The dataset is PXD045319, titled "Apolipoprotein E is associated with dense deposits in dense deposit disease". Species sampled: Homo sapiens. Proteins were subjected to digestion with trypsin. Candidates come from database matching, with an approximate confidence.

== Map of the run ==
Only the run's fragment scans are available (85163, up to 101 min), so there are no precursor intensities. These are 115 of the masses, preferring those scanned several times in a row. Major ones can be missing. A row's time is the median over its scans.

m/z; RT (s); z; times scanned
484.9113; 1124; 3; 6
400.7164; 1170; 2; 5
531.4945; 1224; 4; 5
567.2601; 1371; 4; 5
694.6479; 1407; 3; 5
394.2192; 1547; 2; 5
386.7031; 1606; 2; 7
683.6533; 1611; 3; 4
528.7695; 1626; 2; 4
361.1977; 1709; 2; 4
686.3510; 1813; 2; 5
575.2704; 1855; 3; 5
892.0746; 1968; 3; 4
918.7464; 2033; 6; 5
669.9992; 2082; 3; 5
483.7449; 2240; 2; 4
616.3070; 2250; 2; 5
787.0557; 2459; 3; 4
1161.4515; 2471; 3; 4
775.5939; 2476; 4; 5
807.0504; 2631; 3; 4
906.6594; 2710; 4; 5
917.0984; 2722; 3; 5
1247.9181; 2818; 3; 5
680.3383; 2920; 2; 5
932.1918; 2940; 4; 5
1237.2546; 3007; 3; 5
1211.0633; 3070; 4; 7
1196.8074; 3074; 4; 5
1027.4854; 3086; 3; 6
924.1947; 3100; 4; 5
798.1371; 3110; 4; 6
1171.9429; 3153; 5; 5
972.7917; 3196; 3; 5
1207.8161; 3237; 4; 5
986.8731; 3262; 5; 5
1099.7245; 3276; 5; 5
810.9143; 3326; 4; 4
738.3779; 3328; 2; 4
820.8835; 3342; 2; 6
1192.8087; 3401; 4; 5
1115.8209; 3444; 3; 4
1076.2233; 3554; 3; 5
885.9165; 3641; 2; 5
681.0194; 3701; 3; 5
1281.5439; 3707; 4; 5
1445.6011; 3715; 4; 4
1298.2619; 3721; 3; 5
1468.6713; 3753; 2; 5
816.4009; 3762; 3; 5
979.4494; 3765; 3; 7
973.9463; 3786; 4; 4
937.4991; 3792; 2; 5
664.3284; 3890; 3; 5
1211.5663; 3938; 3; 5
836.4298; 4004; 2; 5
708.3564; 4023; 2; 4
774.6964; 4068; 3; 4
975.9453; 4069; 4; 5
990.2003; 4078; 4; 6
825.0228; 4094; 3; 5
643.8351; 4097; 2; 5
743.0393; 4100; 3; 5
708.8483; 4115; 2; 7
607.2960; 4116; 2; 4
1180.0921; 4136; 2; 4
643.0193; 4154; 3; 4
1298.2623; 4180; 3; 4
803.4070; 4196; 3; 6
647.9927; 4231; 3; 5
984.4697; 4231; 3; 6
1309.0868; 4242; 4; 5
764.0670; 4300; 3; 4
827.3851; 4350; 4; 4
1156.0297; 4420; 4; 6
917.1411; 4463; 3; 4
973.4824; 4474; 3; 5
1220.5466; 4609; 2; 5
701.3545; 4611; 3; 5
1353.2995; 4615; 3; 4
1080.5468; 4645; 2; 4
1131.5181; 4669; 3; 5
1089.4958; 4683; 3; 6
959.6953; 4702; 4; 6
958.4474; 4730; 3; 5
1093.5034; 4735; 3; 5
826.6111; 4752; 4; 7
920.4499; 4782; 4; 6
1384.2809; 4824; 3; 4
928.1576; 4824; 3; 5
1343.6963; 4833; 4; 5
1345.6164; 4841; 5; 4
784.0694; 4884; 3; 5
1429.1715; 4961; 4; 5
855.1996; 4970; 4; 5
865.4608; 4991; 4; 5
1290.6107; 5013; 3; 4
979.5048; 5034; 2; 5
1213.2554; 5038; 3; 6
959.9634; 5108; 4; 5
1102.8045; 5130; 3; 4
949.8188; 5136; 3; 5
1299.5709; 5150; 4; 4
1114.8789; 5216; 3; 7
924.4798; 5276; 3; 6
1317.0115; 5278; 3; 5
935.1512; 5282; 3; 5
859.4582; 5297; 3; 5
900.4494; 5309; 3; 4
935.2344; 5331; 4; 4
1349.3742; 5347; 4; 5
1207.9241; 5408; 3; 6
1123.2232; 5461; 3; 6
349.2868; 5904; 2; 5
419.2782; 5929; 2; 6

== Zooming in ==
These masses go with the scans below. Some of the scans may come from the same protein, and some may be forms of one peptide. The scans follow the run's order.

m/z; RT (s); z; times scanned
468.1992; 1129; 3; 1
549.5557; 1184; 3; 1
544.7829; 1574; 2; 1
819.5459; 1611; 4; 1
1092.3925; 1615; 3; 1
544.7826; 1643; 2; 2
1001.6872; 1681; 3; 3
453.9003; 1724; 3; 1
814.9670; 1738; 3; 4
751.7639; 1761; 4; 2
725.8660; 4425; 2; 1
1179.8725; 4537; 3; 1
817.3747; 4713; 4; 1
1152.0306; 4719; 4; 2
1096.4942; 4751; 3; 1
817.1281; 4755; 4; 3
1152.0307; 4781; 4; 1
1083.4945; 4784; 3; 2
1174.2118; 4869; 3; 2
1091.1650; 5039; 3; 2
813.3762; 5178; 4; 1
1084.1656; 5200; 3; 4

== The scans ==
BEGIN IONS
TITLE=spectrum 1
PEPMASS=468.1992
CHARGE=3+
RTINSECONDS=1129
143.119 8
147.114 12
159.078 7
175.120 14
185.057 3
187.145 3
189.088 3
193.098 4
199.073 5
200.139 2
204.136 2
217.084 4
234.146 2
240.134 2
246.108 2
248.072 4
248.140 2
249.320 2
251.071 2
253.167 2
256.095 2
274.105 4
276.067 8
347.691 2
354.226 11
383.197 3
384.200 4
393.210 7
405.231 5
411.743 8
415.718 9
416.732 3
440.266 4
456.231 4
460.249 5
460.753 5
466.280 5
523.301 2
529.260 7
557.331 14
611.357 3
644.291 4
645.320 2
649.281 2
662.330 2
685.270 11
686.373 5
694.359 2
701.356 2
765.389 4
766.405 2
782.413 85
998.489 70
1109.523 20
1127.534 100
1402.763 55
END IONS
Sequences that fit:
- DC[+57.0215]ESEPRPPC[+57.0215]R (almost certain, 99%)
Fragment ions:
175.120  y1
529.260  y4
782.413  y6
456.231  y7²⁺
998.489  y8
1127.534  y9
644.291  y10²⁺
276.067  b2
765.389  y6-NH3
383.197  y6-NH3²⁺
1109.523  y9-H2O
248.072  a2
189.088  internal-ES-CO
199.073  internal-ES-H2O
217.084  internal-ES

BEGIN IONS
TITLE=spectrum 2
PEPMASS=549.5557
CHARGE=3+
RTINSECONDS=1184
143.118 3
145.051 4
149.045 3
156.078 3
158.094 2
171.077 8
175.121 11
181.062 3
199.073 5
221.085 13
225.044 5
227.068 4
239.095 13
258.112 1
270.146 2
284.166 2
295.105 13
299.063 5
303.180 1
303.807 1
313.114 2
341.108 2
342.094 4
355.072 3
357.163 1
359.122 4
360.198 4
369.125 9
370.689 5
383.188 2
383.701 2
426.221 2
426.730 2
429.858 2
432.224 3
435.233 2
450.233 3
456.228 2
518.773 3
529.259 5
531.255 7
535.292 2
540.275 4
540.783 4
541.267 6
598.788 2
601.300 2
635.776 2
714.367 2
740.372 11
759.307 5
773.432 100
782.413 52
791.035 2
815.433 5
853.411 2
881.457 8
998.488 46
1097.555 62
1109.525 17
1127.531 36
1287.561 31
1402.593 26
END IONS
Compared with scan 1, the neutral mass is about 244.07 Da heavier. Recurring here: scan 1's y1, y4, y6, y7²⁺, y8 and y9.
Sequences that fit:
- EDDC[+57.0215]ESEPRPPC[+57.0215]R (almost certain, 99%)
Fragment ions:
175.121  y1
529.259  y4
782.413  y6
456.228  y7²⁺
998.488  y8
1127.531  y9
1287.561  y10
429.858  y10³⁺
1402.593  y11
759.307  y12²⁺
158.094  y1-NH3
1109.525  y9-H2O
635.776  y10-NH3²⁺
227.068  b2-H2O
342.094  b3-H2O

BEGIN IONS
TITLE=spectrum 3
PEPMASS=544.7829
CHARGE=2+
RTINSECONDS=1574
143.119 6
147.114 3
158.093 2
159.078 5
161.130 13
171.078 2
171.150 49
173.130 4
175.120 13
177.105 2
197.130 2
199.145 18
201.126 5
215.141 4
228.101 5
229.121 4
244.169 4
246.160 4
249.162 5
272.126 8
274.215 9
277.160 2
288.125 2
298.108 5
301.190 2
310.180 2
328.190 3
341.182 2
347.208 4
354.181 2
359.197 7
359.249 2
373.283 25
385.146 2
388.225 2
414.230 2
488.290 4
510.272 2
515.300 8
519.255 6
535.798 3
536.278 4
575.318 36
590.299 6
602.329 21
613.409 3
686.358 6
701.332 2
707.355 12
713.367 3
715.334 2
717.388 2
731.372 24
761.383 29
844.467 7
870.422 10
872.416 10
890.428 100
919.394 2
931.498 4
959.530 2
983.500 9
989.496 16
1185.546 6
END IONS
Sequences that fit:
- VVEE[+57.0215]SELAR (highly likely, 90%)
Fragment ions:
175.120  y1
246.160  y2
488.290  y4
575.318  y5
761.383  y6
890.428  y7
989.496  y8
199.145  b2
328.190  b3
158.093  y1-NH3
872.416  y7-H2O
310.180  b3-H2O
171.150  a2
536.278  precursor-NH3²⁺
201.126  internal-VE-CO
229.121  internal-VE

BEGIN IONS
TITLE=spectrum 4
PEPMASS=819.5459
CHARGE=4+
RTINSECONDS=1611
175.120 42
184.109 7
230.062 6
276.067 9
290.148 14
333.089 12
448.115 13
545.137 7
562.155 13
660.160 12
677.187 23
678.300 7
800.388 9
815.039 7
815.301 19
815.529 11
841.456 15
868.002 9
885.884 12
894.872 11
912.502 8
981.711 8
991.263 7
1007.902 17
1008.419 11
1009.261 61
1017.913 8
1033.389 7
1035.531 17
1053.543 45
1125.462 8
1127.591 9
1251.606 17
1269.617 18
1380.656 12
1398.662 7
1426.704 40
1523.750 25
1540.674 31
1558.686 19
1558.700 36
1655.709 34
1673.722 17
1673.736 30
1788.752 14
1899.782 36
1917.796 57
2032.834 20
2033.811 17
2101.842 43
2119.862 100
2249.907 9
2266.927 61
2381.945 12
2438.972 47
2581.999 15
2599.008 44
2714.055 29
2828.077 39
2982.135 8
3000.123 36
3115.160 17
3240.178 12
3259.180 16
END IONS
Sequences that fit:
- C[+57.0215]N[+0.9840]GDNDC[+57.0215]GDFSDEDDC[+57.0215]ESEPRPPC[+57.0215]RDR (almost certain, 99%)
Fragment ions:
175.120  y1
290.148  y2
800.388  y6
1053.543  y8
1269.617  y10
1398.662  y11
1558.686  y12
1673.722  y13
1788.752  y14
894.872  y14²⁺
1917.796  y15
2032.834  y16
2119.862  y17
2266.927  y18
2381.945  y19
2438.972  y20
2599.008  y21
2714.055  y22
2828.077  y23
981.711  y24³⁺
3000.123  y25
3115.160  y26
276.067  b2
333.089  b3
448.115  b4
562.155  b5
677.187  b6
1009.261  b9
1035.531  y8-H2O
1251.606  y10-H2O
1380.656  y11-H2O
1540.674  y12-H2O
1655.709  y13-H2O
1899.782  y15-H2O
1007.902  y16-H2O²⁺
2101.842  y17-H2O
2249.907  y18-NH3
1125.462  y18-NH3²⁺
2581.999  y21-NH3
2982.135  y25-H2O
545.137  b5-NH3
660.160  b6-NH3
991.263  b9-H2O
815.301  precursor-NH3⁴⁺

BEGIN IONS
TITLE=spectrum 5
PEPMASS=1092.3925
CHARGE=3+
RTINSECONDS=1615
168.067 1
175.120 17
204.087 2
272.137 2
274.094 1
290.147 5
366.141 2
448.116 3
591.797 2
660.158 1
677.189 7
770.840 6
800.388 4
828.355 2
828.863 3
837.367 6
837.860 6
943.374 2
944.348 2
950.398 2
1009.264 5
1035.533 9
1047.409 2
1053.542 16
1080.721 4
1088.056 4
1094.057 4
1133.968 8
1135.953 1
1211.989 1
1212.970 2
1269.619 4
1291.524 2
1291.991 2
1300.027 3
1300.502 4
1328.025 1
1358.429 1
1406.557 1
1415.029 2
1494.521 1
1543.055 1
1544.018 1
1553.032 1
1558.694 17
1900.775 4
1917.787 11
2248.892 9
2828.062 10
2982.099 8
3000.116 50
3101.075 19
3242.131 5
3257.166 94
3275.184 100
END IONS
The same neutral mass as scan 4, in a different charge state and at about the same time. Shared peaks include scan 4's y2, y6, y8, y10, y12, y15, y23 and y25.
Sequences that fit:
- C[+57.0215]N[+0.9840]GDNDC[+57.0215]GDFSDEDDC[+57.0215]ESEPRPPC[+57.0215]RDR (highly likely, 90%)
Fragment ions:
175.120  y1
290.147  y2
800.388  y6
1053.542  y8
591.797  y9²⁺
1269.619  y10
1558.694  y12
837.367  y13²⁺
1917.787  y15
1133.968  y18²⁺
2828.062  y23
3000.116  y25
448.116  b4
677.189  b6
1009.264  b9
3101.075  b26
272.137  y2-H2O
1035.533  y8-H2O
770.840  y12-H2O²⁺
828.355  y13-H2O²⁺
1900.775  y15-NH3
950.398  y15-H2O²⁺
2248.892  y18-H2O
2982.099  y25-H2O
660.158  b6-NH3
3275.184  precursor
828.863  y13-H2O²⁺+i

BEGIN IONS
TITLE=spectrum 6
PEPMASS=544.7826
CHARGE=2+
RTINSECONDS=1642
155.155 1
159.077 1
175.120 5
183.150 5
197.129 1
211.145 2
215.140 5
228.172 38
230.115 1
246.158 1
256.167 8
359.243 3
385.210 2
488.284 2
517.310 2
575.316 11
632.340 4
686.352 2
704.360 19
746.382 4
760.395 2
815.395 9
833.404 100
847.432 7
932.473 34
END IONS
Same precursor as scan 3. A modification may sit on another residue here, which would move the fragments between the two sites. Recurring here: that scan's y1, y2, y4 and y5.
Sequences that fit:
- [+57.0215]-VVEESELAR (highly likely, 85%)
Fragment ions:
175.120  y1
246.158  y2
359.243  y3
488.284  y4
575.316  y5
704.360  y6
833.404  y7
932.473  y8
256.167  b2
385.210  b3
686.352  y6-H2O
815.395  y7-H2O
228.172  a2

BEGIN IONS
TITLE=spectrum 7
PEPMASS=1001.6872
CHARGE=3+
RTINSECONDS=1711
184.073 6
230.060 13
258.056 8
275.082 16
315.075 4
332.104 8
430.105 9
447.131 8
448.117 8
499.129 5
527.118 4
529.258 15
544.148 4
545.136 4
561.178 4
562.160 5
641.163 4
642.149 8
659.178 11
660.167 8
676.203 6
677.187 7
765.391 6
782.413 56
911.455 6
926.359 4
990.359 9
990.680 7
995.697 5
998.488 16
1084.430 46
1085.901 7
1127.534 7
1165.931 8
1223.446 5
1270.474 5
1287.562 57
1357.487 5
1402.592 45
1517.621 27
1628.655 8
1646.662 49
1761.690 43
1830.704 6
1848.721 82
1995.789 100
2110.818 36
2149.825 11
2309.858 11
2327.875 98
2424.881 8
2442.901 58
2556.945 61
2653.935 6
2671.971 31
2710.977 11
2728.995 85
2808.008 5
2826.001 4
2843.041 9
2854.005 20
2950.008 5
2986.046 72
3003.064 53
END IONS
Compared with scan 2, the neutral mass is about 1356.39 Da heavier. The peaks in common include that scan's y4, y6, y8, y9, y10 and y11.
Sequences that fit:
- C[+57.0215]NGDNDC[+57.0215]GDFSDEDDC[+57.0215]ESEPRPPC[+57.0215]R (almost certain, 99%)
Fragment ions:
529.258  y4
782.413  y6
911.455  y7
998.488  y8
1127.534  y9
1287.562  y10
1402.592  y11
1517.621  y12
1646.662  y13
1761.690  y14
1848.721  y15
1995.789  y16
2110.818  y17
1084.430  y18²⁺
2327.875  y19
2442.901  y20
2556.945  y21
2671.971  y22
2728.995  y23
2843.041  y24
275.082  b2
332.104  b3
447.131  b4
561.178  b5
676.203  b6
765.391  y6-NH3
1628.655  y13-H2O
1830.704  y15-H2O
2149.825  y18-H2O
2309.858  y19-H2O
2424.881  y20-H2O
1270.474  y21-NH3²⁺
2710.977  y23-H2O
2826.001  y24-NH3
258.056  b2-NH3
315.075  b3-NH3
430.105  b4-NH3
544.148  b5-NH3
659.178  b6-NH3
995.697  precursor-H2O³⁺
3003.064  precursor
448.117  internal-DC[+57.0215]GD

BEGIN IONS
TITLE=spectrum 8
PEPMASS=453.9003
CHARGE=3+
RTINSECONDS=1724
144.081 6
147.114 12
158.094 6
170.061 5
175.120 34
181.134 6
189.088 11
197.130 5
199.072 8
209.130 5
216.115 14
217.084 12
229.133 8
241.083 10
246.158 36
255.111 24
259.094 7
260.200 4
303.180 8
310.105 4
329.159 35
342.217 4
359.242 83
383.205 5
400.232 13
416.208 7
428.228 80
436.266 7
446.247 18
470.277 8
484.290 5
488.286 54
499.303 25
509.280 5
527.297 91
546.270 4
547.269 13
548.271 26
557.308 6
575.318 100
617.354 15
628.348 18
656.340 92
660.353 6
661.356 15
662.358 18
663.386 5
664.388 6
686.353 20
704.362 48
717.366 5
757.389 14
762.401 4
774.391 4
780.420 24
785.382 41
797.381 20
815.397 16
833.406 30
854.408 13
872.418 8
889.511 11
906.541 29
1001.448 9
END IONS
Compared with scan 3, this peptide measures about 271.13 Da heavier. Recurring here: that scan's y1, y2, y4 and y5.
Sequences that fit:
- [+57.0215]-DRVVEESELAR (more likely than not, 70%)
Fragment ions:
175.120  y1
246.158  y2
359.242  y3
488.286  y4
575.318  y5
704.362  y6
833.406  y7
329.159  b2
428.228  b3
527.297  b4
656.340  b5
785.382  b6
872.418  b7
158.094  y1-NH3
229.133  y2-NH3
342.217  y3-NH3
470.277  y4-H2O
557.308  y5-H2O
686.353  y6-H2O
815.397  y7-H2O
854.408  b7-H2O
400.232  a3
499.303  a4
628.348  a5
757.389  a6
189.088  internal-ES-CO
199.072  internal-ES-H2O
217.084  internal-ES
241.083  internal-EE-H2O
259.094  internal-EE
484.290  internal-RVVE

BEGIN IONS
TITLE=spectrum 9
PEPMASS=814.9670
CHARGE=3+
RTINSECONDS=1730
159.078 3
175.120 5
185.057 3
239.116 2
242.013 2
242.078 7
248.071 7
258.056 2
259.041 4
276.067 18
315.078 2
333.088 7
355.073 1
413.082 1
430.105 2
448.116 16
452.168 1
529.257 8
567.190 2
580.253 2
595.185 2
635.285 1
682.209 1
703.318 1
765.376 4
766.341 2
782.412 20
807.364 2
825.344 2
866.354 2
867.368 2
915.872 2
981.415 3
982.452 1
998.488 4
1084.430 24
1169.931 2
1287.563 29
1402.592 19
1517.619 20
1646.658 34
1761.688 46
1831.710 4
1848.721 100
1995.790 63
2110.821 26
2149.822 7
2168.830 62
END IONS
Against scan 7, this peptide measures about 560.16 Da lighter. Recurring here: that scan's y11, y12, y13, y14, y15, y16, y17 and y18²⁺.
Sequences that fit:
- DC[+57.0215]GDFSDEDDC[+57.0215]ESEPRPPC[+57.0215]R (almost certain, 99%)
Fragment ions:
175.120  y1
529.257  y4
782.412  y6
998.488  y8
1287.563  y10
1402.592  y11
1517.619  y12
1646.658  y13
1761.688  y14
1848.721  y15
1995.790  y16
2110.821  y17
1084.430  y18²⁺
276.067  b2
333.088  b3
448.116  b4
595.185  b5
635.285  y10-H2O²⁺
1831.710  y15-NH3
2149.822  y18-H2O
258.056  b2-H2O
315.078  b3-H2O
430.105  b4-H2O
248.071  a2
567.190  a5

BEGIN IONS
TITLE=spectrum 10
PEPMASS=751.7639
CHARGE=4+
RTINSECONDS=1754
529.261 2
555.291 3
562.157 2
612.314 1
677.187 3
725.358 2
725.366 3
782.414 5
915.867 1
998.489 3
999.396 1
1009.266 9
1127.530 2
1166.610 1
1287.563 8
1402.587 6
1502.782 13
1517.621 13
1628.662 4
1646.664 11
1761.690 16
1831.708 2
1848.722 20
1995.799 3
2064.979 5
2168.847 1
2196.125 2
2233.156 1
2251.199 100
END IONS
Against scan 7, this peptide measures about 0.99 Da heavier. Recurring here: scan 7's y9, y10, y11, y12, y13, y14, y15 and y16. Shifted by that mass: that scan's b5 to 562.157, b6 to 677.187.
Sequences that fit:
- C[+57.0215]N[+0.9840]GDNDC[+57.0215]GDFSDEDDC[+57.0215]ESEPRPPC[+57.0215]R (more likely than not, 75%)
- C[+57.0215]NGDN[+0.9840]DC[+57.0215]GDFSDEDDC[+57.0215]ESEPRPPC[+57.0215]R (less likely, 20%)
Fragment ions (top candidate):
529.261  y4
782.414  y6
998.489  y8
1127.530  y9
1287.563  y10
1402.587  y11
1517.621  y12
1646.664  y13
1761.690  y14
1848.722  y15
1995.799  y16
562.157  b5
677.187  b6
1009.266  b9
1628.662  y13-H2O
1831.708  y15-NH3
915.867  y15-H2O²⁺

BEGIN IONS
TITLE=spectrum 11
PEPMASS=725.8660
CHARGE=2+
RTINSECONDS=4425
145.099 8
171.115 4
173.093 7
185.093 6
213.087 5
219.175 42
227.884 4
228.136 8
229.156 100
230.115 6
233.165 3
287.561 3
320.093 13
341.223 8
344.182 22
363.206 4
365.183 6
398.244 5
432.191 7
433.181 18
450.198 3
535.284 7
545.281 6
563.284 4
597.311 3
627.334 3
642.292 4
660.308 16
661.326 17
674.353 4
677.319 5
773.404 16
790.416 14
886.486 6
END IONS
Sequences that fit:
- TAGYGINILGM[+15.9949]DPL (almost certain, 99%)
Fragment ions:
229.156  y2
344.182  y3
661.326  y6
173.093  b2
230.115  b3
450.198  b5
563.284  b6
677.319  b7
790.416  b8
432.191  b5-H2O
545.281  b6-H2O
660.308  b7-NH3
145.099  a2
171.115  internal-GI
185.093  internal-DP-CO
213.087  internal-DP
228.136  internal-IN
320.093  internal-GM[+15.9949]D
341.223  internal-INI
398.244  internal-GINI
433.181  internal-LGM[+15.9949]D

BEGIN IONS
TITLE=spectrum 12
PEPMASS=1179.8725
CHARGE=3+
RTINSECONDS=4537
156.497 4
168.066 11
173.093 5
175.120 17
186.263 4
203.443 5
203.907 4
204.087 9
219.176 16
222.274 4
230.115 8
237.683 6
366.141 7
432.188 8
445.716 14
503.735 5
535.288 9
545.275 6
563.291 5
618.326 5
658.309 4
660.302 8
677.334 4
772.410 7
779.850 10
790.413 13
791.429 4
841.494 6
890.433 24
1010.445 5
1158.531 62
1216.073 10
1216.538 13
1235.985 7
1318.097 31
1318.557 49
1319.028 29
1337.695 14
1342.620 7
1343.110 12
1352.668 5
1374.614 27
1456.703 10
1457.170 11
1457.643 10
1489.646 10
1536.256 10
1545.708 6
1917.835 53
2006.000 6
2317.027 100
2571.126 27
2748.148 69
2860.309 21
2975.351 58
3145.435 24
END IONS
Relative to scan 11, the neutral mass is about 2086.88 Da heavier. Recurring here: that scan's b2, b3, b6, b7 and b8.
Sequences that fit:
- TAGYGINILGM[+15.9949]DPLSTPFDNEFYN[+0.9840]GLC[+57.0215]NRDR (highly likely, 85%)
Fragment ions:
175.120  y1
890.433  y7
445.716  y7²⁺
658.309  y10²⁺
779.850  y12²⁺
1917.835  y15
1158.531  y19²⁺
1374.614  y23²⁺
2975.351  y25
3145.435  y27
173.093  b2
230.115  b3
563.291  b6
677.334  b7
790.413  b8
2571.126  y22-CH4SO
1342.620  y23-CH4SO²⁺
432.188  b5-H2O
545.275  b6-H2O
660.302  b7-NH3
772.410  b8-H2O
535.288  a6

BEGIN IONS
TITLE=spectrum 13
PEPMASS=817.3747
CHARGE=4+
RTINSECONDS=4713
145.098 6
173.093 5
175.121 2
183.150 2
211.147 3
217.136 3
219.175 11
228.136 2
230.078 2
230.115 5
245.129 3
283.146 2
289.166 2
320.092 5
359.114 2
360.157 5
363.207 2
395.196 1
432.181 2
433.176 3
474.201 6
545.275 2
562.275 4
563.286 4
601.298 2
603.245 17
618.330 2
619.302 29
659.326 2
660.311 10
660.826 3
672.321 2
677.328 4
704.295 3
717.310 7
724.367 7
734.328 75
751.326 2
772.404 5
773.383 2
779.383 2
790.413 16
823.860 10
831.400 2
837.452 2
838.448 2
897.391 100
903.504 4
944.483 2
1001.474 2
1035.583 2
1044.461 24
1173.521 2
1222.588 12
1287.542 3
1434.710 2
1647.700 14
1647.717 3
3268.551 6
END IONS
Against scan 12, this peptide measures about 271.13 Da lighter. Shared peaks include scan 12's b2, b3, b6, b7, b8 and y1. Shifted by that mass: scan 12's y7 to 619.302 (y5 here).
Sequences that fit:
- TAGYGINILGM[+15.9949]DPLSTPFDNEFYN[+0.9840]GLC[+57.0215]NR (highly likely, 95%)
Fragment ions:
175.121  y1
289.166  y2
562.275  y4
619.302  y5
734.328  y6
897.391  y7
1044.461  y8
1287.542  y10
823.860  y13²⁺
173.093  b2
230.115  b3
563.286  b6
677.328  b7
790.413  b8
903.504  b9
1222.588  b12
717.310  y6-NH3
545.275  b6-H2O
659.326  b7-H2O
772.404  b8-H2O
773.383  b8-NH3
145.098  a2
183.150  internal-PL-CO
211.147  internal-PL
217.136  internal-PF-CO
228.136  internal-IN
230.078  internal-DN
245.129  internal-PF
320.092  internal-GM[+15.9949]D
360.157  internal-PFD
433.176  internal-LGM[+15.9949]D
474.201  internal-PFDN
603.245  internal-PFDNE

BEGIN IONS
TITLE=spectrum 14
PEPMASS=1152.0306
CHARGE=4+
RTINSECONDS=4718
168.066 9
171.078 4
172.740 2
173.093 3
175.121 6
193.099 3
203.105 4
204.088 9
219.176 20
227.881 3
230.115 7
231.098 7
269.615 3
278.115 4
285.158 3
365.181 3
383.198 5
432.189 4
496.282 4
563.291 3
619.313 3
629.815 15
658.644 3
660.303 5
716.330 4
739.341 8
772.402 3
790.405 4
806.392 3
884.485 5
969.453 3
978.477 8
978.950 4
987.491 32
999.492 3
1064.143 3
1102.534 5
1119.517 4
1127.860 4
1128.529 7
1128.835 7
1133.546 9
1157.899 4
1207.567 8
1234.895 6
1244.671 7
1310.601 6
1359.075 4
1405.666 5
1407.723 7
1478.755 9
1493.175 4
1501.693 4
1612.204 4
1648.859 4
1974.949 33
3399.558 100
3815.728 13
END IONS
Against scan 12, the neutral mass is about 1067.50 Da heavier. Shared peaks include scan 12's b2, b3, b6, b8 and y1.
Sequences that fit:
- TAGYGINILGMDPLSTPFDNEFYN[+0.9840]GLC[+57.0215]NRDRDGNTLTYYR (about even, 60%)
- TAGYGINILGMDPLSTPFDN[+0.9840]EFYNGLC[+57.0215]NRDRDGNTLTYYR (less likely, 15%)
- TAGYGINILGMDPLSTPFDNEFYNGLC[+57.0215]N[+0.9840]RDRDGNTLTYYR (less likely, 10%)
Fragment ions (top candidate):
175.121  y1
987.491  y8
1102.534  y9
629.815  y10²⁺
658.644  y16³⁺
3399.558  y28
1234.895  y31³⁺
3815.728  y32
173.093  b2
230.115  b3
563.291  b6
790.405  b8
978.477  y16-H2O²⁺
978.950  y16-NH3²⁺
432.189  b5-H2O
660.303  b7-NH3
772.402  b8-H2O
278.115  internal-GYG
285.158  internal-GIN
496.282  internal-PLSTP

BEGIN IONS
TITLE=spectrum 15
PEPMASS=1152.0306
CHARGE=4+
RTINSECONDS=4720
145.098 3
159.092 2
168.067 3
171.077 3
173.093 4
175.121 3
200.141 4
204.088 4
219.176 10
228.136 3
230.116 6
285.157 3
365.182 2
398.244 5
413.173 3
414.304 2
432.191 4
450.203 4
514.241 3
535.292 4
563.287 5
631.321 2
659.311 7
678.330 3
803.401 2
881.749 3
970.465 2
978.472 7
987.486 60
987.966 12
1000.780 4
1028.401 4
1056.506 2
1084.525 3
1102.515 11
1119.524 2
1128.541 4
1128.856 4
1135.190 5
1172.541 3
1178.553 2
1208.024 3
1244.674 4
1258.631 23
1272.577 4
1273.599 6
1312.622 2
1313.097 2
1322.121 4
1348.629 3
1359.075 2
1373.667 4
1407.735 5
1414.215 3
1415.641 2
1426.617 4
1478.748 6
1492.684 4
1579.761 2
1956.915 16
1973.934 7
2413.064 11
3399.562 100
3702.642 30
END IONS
Sequences that fit:
- TAGYGINILGMDPLSTPFDNEFYNGLC[+57.0215]N[+0.9840]RDRDGNTLTYYR (less likely, 35%)
- TAGYGINILGMDPLSTPFDNEFYN[+0.9840]GLC[+57.0215]NRDRDGNTLTYYR (less likely, 30%)
- TAGYGINILGMDPLSTPFDNEFYNGLC[+57.0215]NRDR[+0.9840]DGNTLTYYR (less likely, 5%)
Fragment ions (top candidate):
175.121  y1
987.486  y8
1102.515  y9
1258.631  y10
1373.667  y11
987.966  y16²⁺
3399.562  y28
3702.642  y31
1272.577  y32³⁺
173.093  b2
230.116  b3
450.203  b5
563.287  b6
970.465  y8-NH3
1084.525  y9-H2O
678.330  y11-H2O²⁺
1956.915  y16-H2O
1313.097  y21-NH3²⁺
1492.684  y24-NH3²⁺
432.191  b5-H2O
659.311  b7-H2O
145.098  a2
535.292  a6
200.141  internal-IN-CO
228.136  internal-IN
285.157  internal-GIN
398.244  internal-GINI

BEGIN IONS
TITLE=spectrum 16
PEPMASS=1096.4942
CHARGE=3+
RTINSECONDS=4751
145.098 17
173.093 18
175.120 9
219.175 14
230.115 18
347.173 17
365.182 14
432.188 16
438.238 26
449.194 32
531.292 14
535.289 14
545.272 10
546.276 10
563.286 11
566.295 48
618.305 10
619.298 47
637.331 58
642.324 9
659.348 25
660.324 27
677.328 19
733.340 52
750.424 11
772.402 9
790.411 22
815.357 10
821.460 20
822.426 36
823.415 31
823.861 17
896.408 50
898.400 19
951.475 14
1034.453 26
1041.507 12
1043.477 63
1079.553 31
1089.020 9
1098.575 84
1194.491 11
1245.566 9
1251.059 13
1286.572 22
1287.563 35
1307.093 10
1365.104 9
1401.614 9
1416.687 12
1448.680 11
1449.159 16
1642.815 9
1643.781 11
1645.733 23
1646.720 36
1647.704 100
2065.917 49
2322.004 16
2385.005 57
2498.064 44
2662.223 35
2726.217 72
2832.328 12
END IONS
Relative to scan 13, this peptide measures about 20.99 Da heavier. Shared peaks include that scan's b2, b3, b6, b7, b8, y1 and y5.
Sequences that fit:
- TAGYGINILGM[+15.9949]DPLSTPFDNEFYNGLC[+57.0215]NR with a sodium ion in place of a proton (+21.982 Da) (unlocalised) (more likely than not, 70%)
- TAGYGINILGMDP[+15.9949]LSTPFDNEFYNGLC[+57.0215]NR and a sodium ion in place of a proton (+21.982 Da), position not fixed by the fragments (less likely, 15%)
Fragment ions (top candidate):
175.120  y1
449.194  y3
619.298  y5
733.340  y6
896.408  y7
1043.477  y8
1286.572  y10
2065.917  y17
2385.005  y20
2498.064  y21
173.093  b2
230.115  b3
563.286  b6
677.328  b7
790.411  b8
2726.217  b25
432.188  b5-H2O
545.272  b6-H2O
772.402  b8-H2O
2662.223  b25-CH4SO
145.098  a2
535.289  a6

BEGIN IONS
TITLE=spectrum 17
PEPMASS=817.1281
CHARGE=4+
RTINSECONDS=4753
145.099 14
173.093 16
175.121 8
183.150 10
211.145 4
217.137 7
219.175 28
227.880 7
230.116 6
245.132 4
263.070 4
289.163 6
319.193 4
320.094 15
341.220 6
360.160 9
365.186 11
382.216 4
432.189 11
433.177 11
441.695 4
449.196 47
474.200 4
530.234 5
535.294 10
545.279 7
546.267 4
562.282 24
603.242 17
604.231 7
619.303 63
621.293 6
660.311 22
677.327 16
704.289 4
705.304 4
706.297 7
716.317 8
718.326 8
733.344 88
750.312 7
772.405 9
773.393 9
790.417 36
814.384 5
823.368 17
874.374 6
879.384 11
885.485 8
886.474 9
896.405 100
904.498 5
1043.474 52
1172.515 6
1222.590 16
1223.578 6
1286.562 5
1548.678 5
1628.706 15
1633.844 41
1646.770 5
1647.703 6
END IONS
Against scan 13, this peptide measures about 0.99 Da lighter. Shared peaks include that scan's b3, b7, b8, b12, y1, y2, y4 and y5. Moved by the same mass, divided by the ion's charge: that scan's y6 to 733.344, y7 to 896.405, y8 to 1043.474, y10 to 1286.562, y13²⁺ to 823.368.
Sequences that fit:
- TAGYGINILGM[+15.9949]DPLSTPFDNEFYNGLC[+57.0215]NR (almost certain, 99%)
Fragment ions:
175.121  y1
289.163  y2
449.196  y3
562.282  y4
619.303  y5
733.344  y6
896.405  y7
1043.474  y8
1172.515  y9
1286.562  y10
1548.678  y12
823.368  y13²⁺
173.093  b2
230.116  b3
677.327  b7
790.417  b8
1222.590  b12
716.317  y6-NH3
879.384  y7-NH3
1628.706  y13-NH3
432.189  b5-H2O
545.279  b6-H2O
660.311  b7-NH3
772.405  b8-H2O
773.393  b8-NH3
885.485  b9-H2O
886.474  b9-NH3
145.099  a2
183.150  internal-PL-CO
211.145  internal-PL
217.137  internal-PF-CO
245.132  internal-PF
263.070  internal-M[+15.9949]D
320.094  internal-GM[+15.9949]D
341.220  internal-INI
360.160  internal-PFD
433.177  internal-LGM[+15.9949]D
474.200  internal-PFDN
603.242  internal-PFDNE
750.312  internal-PFDNEF

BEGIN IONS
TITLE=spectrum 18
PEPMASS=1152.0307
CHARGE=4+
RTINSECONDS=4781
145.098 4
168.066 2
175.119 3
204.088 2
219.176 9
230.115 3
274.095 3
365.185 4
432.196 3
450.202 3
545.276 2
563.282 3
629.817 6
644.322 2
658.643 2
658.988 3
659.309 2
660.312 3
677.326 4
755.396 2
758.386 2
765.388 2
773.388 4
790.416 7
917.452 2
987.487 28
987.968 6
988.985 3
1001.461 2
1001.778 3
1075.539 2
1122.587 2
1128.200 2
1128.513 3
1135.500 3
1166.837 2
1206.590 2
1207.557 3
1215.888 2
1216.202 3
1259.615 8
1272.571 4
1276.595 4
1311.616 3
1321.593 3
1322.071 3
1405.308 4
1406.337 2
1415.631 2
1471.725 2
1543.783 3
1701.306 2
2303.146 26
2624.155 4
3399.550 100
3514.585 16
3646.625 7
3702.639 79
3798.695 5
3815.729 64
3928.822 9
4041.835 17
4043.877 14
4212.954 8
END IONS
Compared with scan 12, the neutral mass is about 1067.50 Da heavier. The peaks in common include scan 12's b3, b6, b7, b8 and y1. Moved by the same mass: scan 12's y27 to 4212.954 (y36 here).
Sequences that fit:
- TAGYGINILGMDPLSTPFDNEFYNGLC[+57.0215]N[+0.9840]RDRDGNTLTYYR (more likely than not, 75%)
- TAGYGINILGMDPLSTPFDNEFYN[+0.9840]GLC[+57.0215]NRDRDGNTLTYYR (less likely, 5%)
Fragment ions (top candidate):
175.119  y1
987.487  y8
629.817  y10²⁺
765.388  y12²⁺
987.968  y16²⁺
658.988  y16³⁺
1321.593  y21²⁺
3399.550  y28
3514.585  y29
1215.888  y30³⁺
3702.639  y31
3815.729  y32
1272.571  y32³⁺
3928.822  y33
4212.954  y36
230.115  b3
450.202  b5
563.282  b6
677.326  b7
790.416  b8
1206.590  b12
2624.155  y21-H2O
3798.695  y32-NH3
432.196  b5-H2O
545.276  b6-H2O
660.312  b7-NH3
773.388  b8-NH3
145.098  a2

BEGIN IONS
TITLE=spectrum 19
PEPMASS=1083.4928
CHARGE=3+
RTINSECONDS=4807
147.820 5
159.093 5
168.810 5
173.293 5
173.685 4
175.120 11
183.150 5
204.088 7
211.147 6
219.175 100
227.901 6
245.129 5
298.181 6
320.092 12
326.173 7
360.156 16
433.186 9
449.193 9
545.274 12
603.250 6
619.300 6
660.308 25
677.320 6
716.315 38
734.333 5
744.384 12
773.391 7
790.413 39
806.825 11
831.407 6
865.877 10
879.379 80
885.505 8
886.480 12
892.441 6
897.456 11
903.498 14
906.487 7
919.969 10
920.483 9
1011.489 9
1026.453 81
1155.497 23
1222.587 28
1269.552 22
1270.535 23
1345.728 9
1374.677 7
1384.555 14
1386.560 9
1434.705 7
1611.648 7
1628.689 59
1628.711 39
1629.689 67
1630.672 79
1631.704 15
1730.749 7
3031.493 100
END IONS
Against scan 17, the neutral mass is about 17.03 Da lighter. Recurring here: scan 17's b7, b8, b12, y1, y3 and y5. Shifted by that mass: scan 17's y6 to 716.315, y7 to 879.379, y8 to 1026.453, y9 to 1155.497, y10 to 1269.552.
Sequences that fit:
- TAGYGINILGM[+15.9949]DPLSTPFDNEFYN[-17.0265]GLC[+57.0215]NR (more likely than not, 70%)
Fragment ions:
175.120  y1
449.193  y3
619.300  y5
716.315  y6
879.379  y7
1026.453  y8
1155.497  y9
1269.552  y10
1384.555  y11
1628.689  y13
677.320  b7
790.413  b8
903.498  b9
1222.587  b12
1611.648  y13-NH3
545.274  b6-H2O
660.308  b7-NH3
773.391  b8-NH3
886.480  b9-NH3
183.150  internal-PL-CO
211.147  internal-PL
245.129  internal-PF
320.092  internal-GM[+15.9949]D
326.173  internal-DPL
360.156  internal-PFD
1629.689  y13+i

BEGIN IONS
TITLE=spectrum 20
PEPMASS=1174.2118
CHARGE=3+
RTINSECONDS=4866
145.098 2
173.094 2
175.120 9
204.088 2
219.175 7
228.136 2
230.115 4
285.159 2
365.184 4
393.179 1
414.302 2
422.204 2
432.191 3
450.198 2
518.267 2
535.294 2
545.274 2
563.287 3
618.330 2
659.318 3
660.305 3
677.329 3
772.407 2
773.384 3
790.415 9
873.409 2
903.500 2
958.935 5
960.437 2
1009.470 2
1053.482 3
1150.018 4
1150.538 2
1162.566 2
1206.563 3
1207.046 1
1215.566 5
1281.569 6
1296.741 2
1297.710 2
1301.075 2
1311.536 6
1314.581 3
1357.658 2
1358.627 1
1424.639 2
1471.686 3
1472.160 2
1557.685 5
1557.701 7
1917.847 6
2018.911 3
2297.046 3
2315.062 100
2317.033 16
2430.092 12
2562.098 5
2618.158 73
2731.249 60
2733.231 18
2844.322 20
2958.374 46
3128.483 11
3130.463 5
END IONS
Against scan 12, the neutral mass is about 16.98 Da lighter. The peaks in common include that scan's b2, b3, b6, b7, b8 and y1. Moved by the same mass: scan 12's y25 to 2958.374, y27 to 3128.483.
Sequences that fit:
- TAGYGINILGMDPLSTPFDNEFYNGLC[+57.0215]NRDR (highly likely, 90%)
Fragment ions:
175.120  y1
1557.685  y12
958.935  y15²⁺
2315.062  y19
2430.092  y20
1215.566  y20²⁺
2618.158  y22
2731.249  y23
2844.322  y24
2958.374  y25
3128.483  y27
173.094  b2
230.115  b3
393.179  b4
450.198  b5
563.287  b6
677.329  b7
790.415  b8
903.500  b9
873.409  y7-NH3
2297.046  y19-H2O
1207.046  y20-NH3²⁺
1301.075  y22-NH3²⁺
432.191  b5-H2O
545.274  b6-H2O
659.318  b7-H2O
660.305  b7-NH3
772.407  b8-H2O
773.384  b8-NH3
145.098  a2
365.184  a4
422.204  a5
535.294  a6
228.136  internal-IN
285.159  internal-GIN

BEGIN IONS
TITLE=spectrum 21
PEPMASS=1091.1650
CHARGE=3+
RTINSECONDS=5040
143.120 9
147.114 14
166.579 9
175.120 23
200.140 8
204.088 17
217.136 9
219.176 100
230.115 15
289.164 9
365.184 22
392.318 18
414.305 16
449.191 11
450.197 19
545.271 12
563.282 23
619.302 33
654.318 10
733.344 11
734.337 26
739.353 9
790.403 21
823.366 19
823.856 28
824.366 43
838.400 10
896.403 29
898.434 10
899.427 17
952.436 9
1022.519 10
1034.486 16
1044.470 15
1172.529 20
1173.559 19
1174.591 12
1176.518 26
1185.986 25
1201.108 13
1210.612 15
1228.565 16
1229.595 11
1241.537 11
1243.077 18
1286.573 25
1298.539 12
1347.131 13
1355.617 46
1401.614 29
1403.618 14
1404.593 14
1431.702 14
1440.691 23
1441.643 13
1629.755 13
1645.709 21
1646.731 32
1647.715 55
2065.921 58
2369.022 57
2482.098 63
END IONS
Relative to scan 17, the neutral mass is about 5.99 Da heavier. The peaks in common include scan 17's y2, y3, y5, y6, y7, y9, y10 and y13²⁺. Shifted by that mass: scan 17's b12 to 1228.565.
Sequences that fit:
- TAGYGINILGMDPLSTPFDNEFYNGLC[+57.0215]NR, carrying a sodium ion in place of a proton (+21.982 Da) at an undetermined site (highly likely, 90%)
Fragment ions:
175.120  y1
289.164  y2
449.191  y3
619.302  y5
733.344  y6
896.403  y7
1172.529  y9
1286.573  y10
1645.709  y13
823.366  y13²⁺
2369.022  y20
2482.098  y21
1241.537  y21²⁺
230.115  b3
450.197  b5
563.282  b6
790.403  b8
1228.565  b12
545.271  b6-H2O

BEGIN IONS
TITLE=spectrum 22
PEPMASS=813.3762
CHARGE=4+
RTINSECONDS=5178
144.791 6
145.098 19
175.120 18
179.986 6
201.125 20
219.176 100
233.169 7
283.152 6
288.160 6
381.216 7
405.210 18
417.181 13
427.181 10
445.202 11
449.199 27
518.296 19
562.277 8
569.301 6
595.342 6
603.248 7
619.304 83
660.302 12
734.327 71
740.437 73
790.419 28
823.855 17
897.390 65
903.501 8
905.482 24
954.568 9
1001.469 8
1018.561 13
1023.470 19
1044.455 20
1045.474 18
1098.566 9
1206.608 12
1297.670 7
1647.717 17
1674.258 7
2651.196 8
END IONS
Compared with scan 13, the neutral mass is about 15.99 Da lighter. Recurring here: scan 13's b9, y1, y4, y5, y6, y7, y8 and y13²⁺. Moved by the same mass: that scan's b12 to 1206.608.
Sequences that fit:
- TAGYGINILGMDPLSTPFDNEFYN[+0.9840]GLC[+57.0215]NR (highly likely, 90%)
Fragment ions:
175.120  y1
449.199  y3
562.277  y4
619.304  y5
734.327  y6
897.390  y7
1044.455  y8
823.855  y13²⁺
790.419  b8
903.501  b9
1206.608  b12
660.302  b7-NH3
145.098  a2
201.125  internal-LS
417.181  internal-LGMD
603.248  internal-PFDNE

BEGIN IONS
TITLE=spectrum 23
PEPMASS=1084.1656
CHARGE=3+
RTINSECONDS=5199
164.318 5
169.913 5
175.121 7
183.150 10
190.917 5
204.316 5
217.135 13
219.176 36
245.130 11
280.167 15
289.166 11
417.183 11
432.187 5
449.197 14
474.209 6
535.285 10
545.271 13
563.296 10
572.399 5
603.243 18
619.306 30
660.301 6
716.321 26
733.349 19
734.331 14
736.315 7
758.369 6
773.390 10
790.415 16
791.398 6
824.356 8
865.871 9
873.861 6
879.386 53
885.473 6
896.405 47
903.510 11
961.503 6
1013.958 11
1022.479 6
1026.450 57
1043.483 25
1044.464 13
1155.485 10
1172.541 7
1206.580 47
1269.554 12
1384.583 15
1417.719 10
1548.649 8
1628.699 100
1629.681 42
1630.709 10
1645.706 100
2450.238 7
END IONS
The same neutral mass as scan 22, in a different charge state and at about the same time. A modification may sit on another residue here, which would move the fragments between the two sites. The peaks in common include scan 22's y1, y3 and y5.
Sequences that fit:
- TAGYGIN[+0.9840]ILGMDPLSTPFDNEFYNGLC[+57.0215]NR (about even, 60%)
Fragment ions:
175.121  y1
289.166  y2
449.197  y3
619.306  y5
733.349  y6
896.405  y7
1043.483  y8
1172.541  y9
1548.649  y12
1645.706  y13
1022.479  y17²⁺
563.296  b6
791.398  b8
961.503  b10
1417.719  b14
716.321  y6-NH3
879.386  y7-NH3
1026.450  y8-NH3
1155.485  y9-NH3
1269.554  y10-NH3
1384.583  y11-NH3
1628.699  y13-NH3
1013.958  y17-NH3²⁺
432.187  b5-H2O
545.271  b6-H2O
660.301  b7-H2O
773.390  b8-H2O
217.135  internal-PF-CO
245.130  internal-PF
417.183  internal-LGMD
603.243  internal-PFDNE

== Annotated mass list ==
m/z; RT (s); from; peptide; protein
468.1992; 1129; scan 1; DC[+57.0215]ESEPRPPC[+57.0215]R; C9
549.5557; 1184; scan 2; EDDC[+57.0215]ESEPRPPC[+57.0215]R; C9
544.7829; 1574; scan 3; VVEE[+57.0215]SELAR; C9
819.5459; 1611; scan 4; C[+57.0215]N[+0.9840]GDNDC[+57.0215]GDFSDEDDC[+57.0215]ESEPRPPC[+57.0215]RDR; C9
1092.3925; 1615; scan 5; C[+57.0215]N[+0.9840]GDNDC[+57.0215]GDFSDEDDC[+57.0215]ESEPRPPC[+57.0215]RDR; C9
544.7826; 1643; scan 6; [+57.0215]-VVEESELAR; C9
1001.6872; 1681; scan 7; C[+57.0215]NGDNDC[+57.0215]GDFSDEDDC[+57.0215]ESEPRPPC[+57.0215]R; C9
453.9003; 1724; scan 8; [+57.0215]-DRVVEESELAR (uncertain); C9, if the peptide is right
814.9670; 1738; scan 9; DC[+57.0215]GDFSDEDDC[+57.0215]ESEPRPPC[+57.0215]R; C9
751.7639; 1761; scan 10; C[+57.0215]N[+0.9840]GDNDC[+57.0215]GDFSDEDDC[+57.0215]ESEPRPPC[+57.0215]R (site uncertain); C9
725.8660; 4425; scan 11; TAGYGINILGM[+15.9949]DPL; C9
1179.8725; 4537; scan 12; TAGYGINILGM[+15.9949]DPLSTPFDNEFYN[+0.9840]GLC[+57.0215]NRDR; C9
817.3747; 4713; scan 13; TAGYGINILGM[+15.9949]DPLSTPFDNEFYN[+0.9840]GLC[+57.0215]NR; C9
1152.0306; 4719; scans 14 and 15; TAGYGINILGMDPLSTPFDNEFYN[+0.9840]GLC[+57.0215]NRDRDGNTLTYYR (uncertain); C9
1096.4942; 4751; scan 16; TAGYGINILGM[+15.9949]DPLSTPFDNEFYNGLC[+57.0215]NR with a sodium ion in place of a proton (+21.982 Da) (unlocalised) (site uncertain); C9
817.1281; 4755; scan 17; TAGYGINILGM[+15.9949]DPLSTPFDNEFYNGLC[+57.0215]NR; C9
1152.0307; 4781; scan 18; TAGYGINILGMDPLSTPFDNEFYNGLC[+57.0215]N[+0.9840]RDRDGNTLTYYR (uncertain); C9, if the peptide is right
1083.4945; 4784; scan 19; TAGYGINILGM[+15.9949]DPLSTPFDNEFYN[-17.0265]GLC[+57.0215]NR (uncertain); C9, if the peptide is right
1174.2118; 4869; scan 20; TAGYGINILGMDPLSTPFDNEFYNGLC[+57.0215]NRDR; C9
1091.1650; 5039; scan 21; TAGYGINILGMDPLSTPFDNEFYNGLC[+57.0215]NR and a sodium ion in place of a proton (+21.982 Da), position not fixed by the fragments; C9
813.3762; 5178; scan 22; TAGYGINILGMDPLSTPFDNEFYN[+0.9840]GLC[+57.0215]NR; C9
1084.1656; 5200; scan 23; TAGYGIN[+0.9840]ILGMDPLSTPFDNEFYNGLC[+57.0215]NR (uncertain); C9, if the peptide is right

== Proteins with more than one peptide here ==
- Scans 1, 2, 3, 4, 5, 6, 7, 9, 10, 11, 12, 13, 14, 16, 17, 20, 21 and 22: 10 peptides of Complement component C9 (C9, P02748). These scans cover residues 119-194 of its 559 residues. Scans 8, 15, 18, 19 and 23 may belong here too.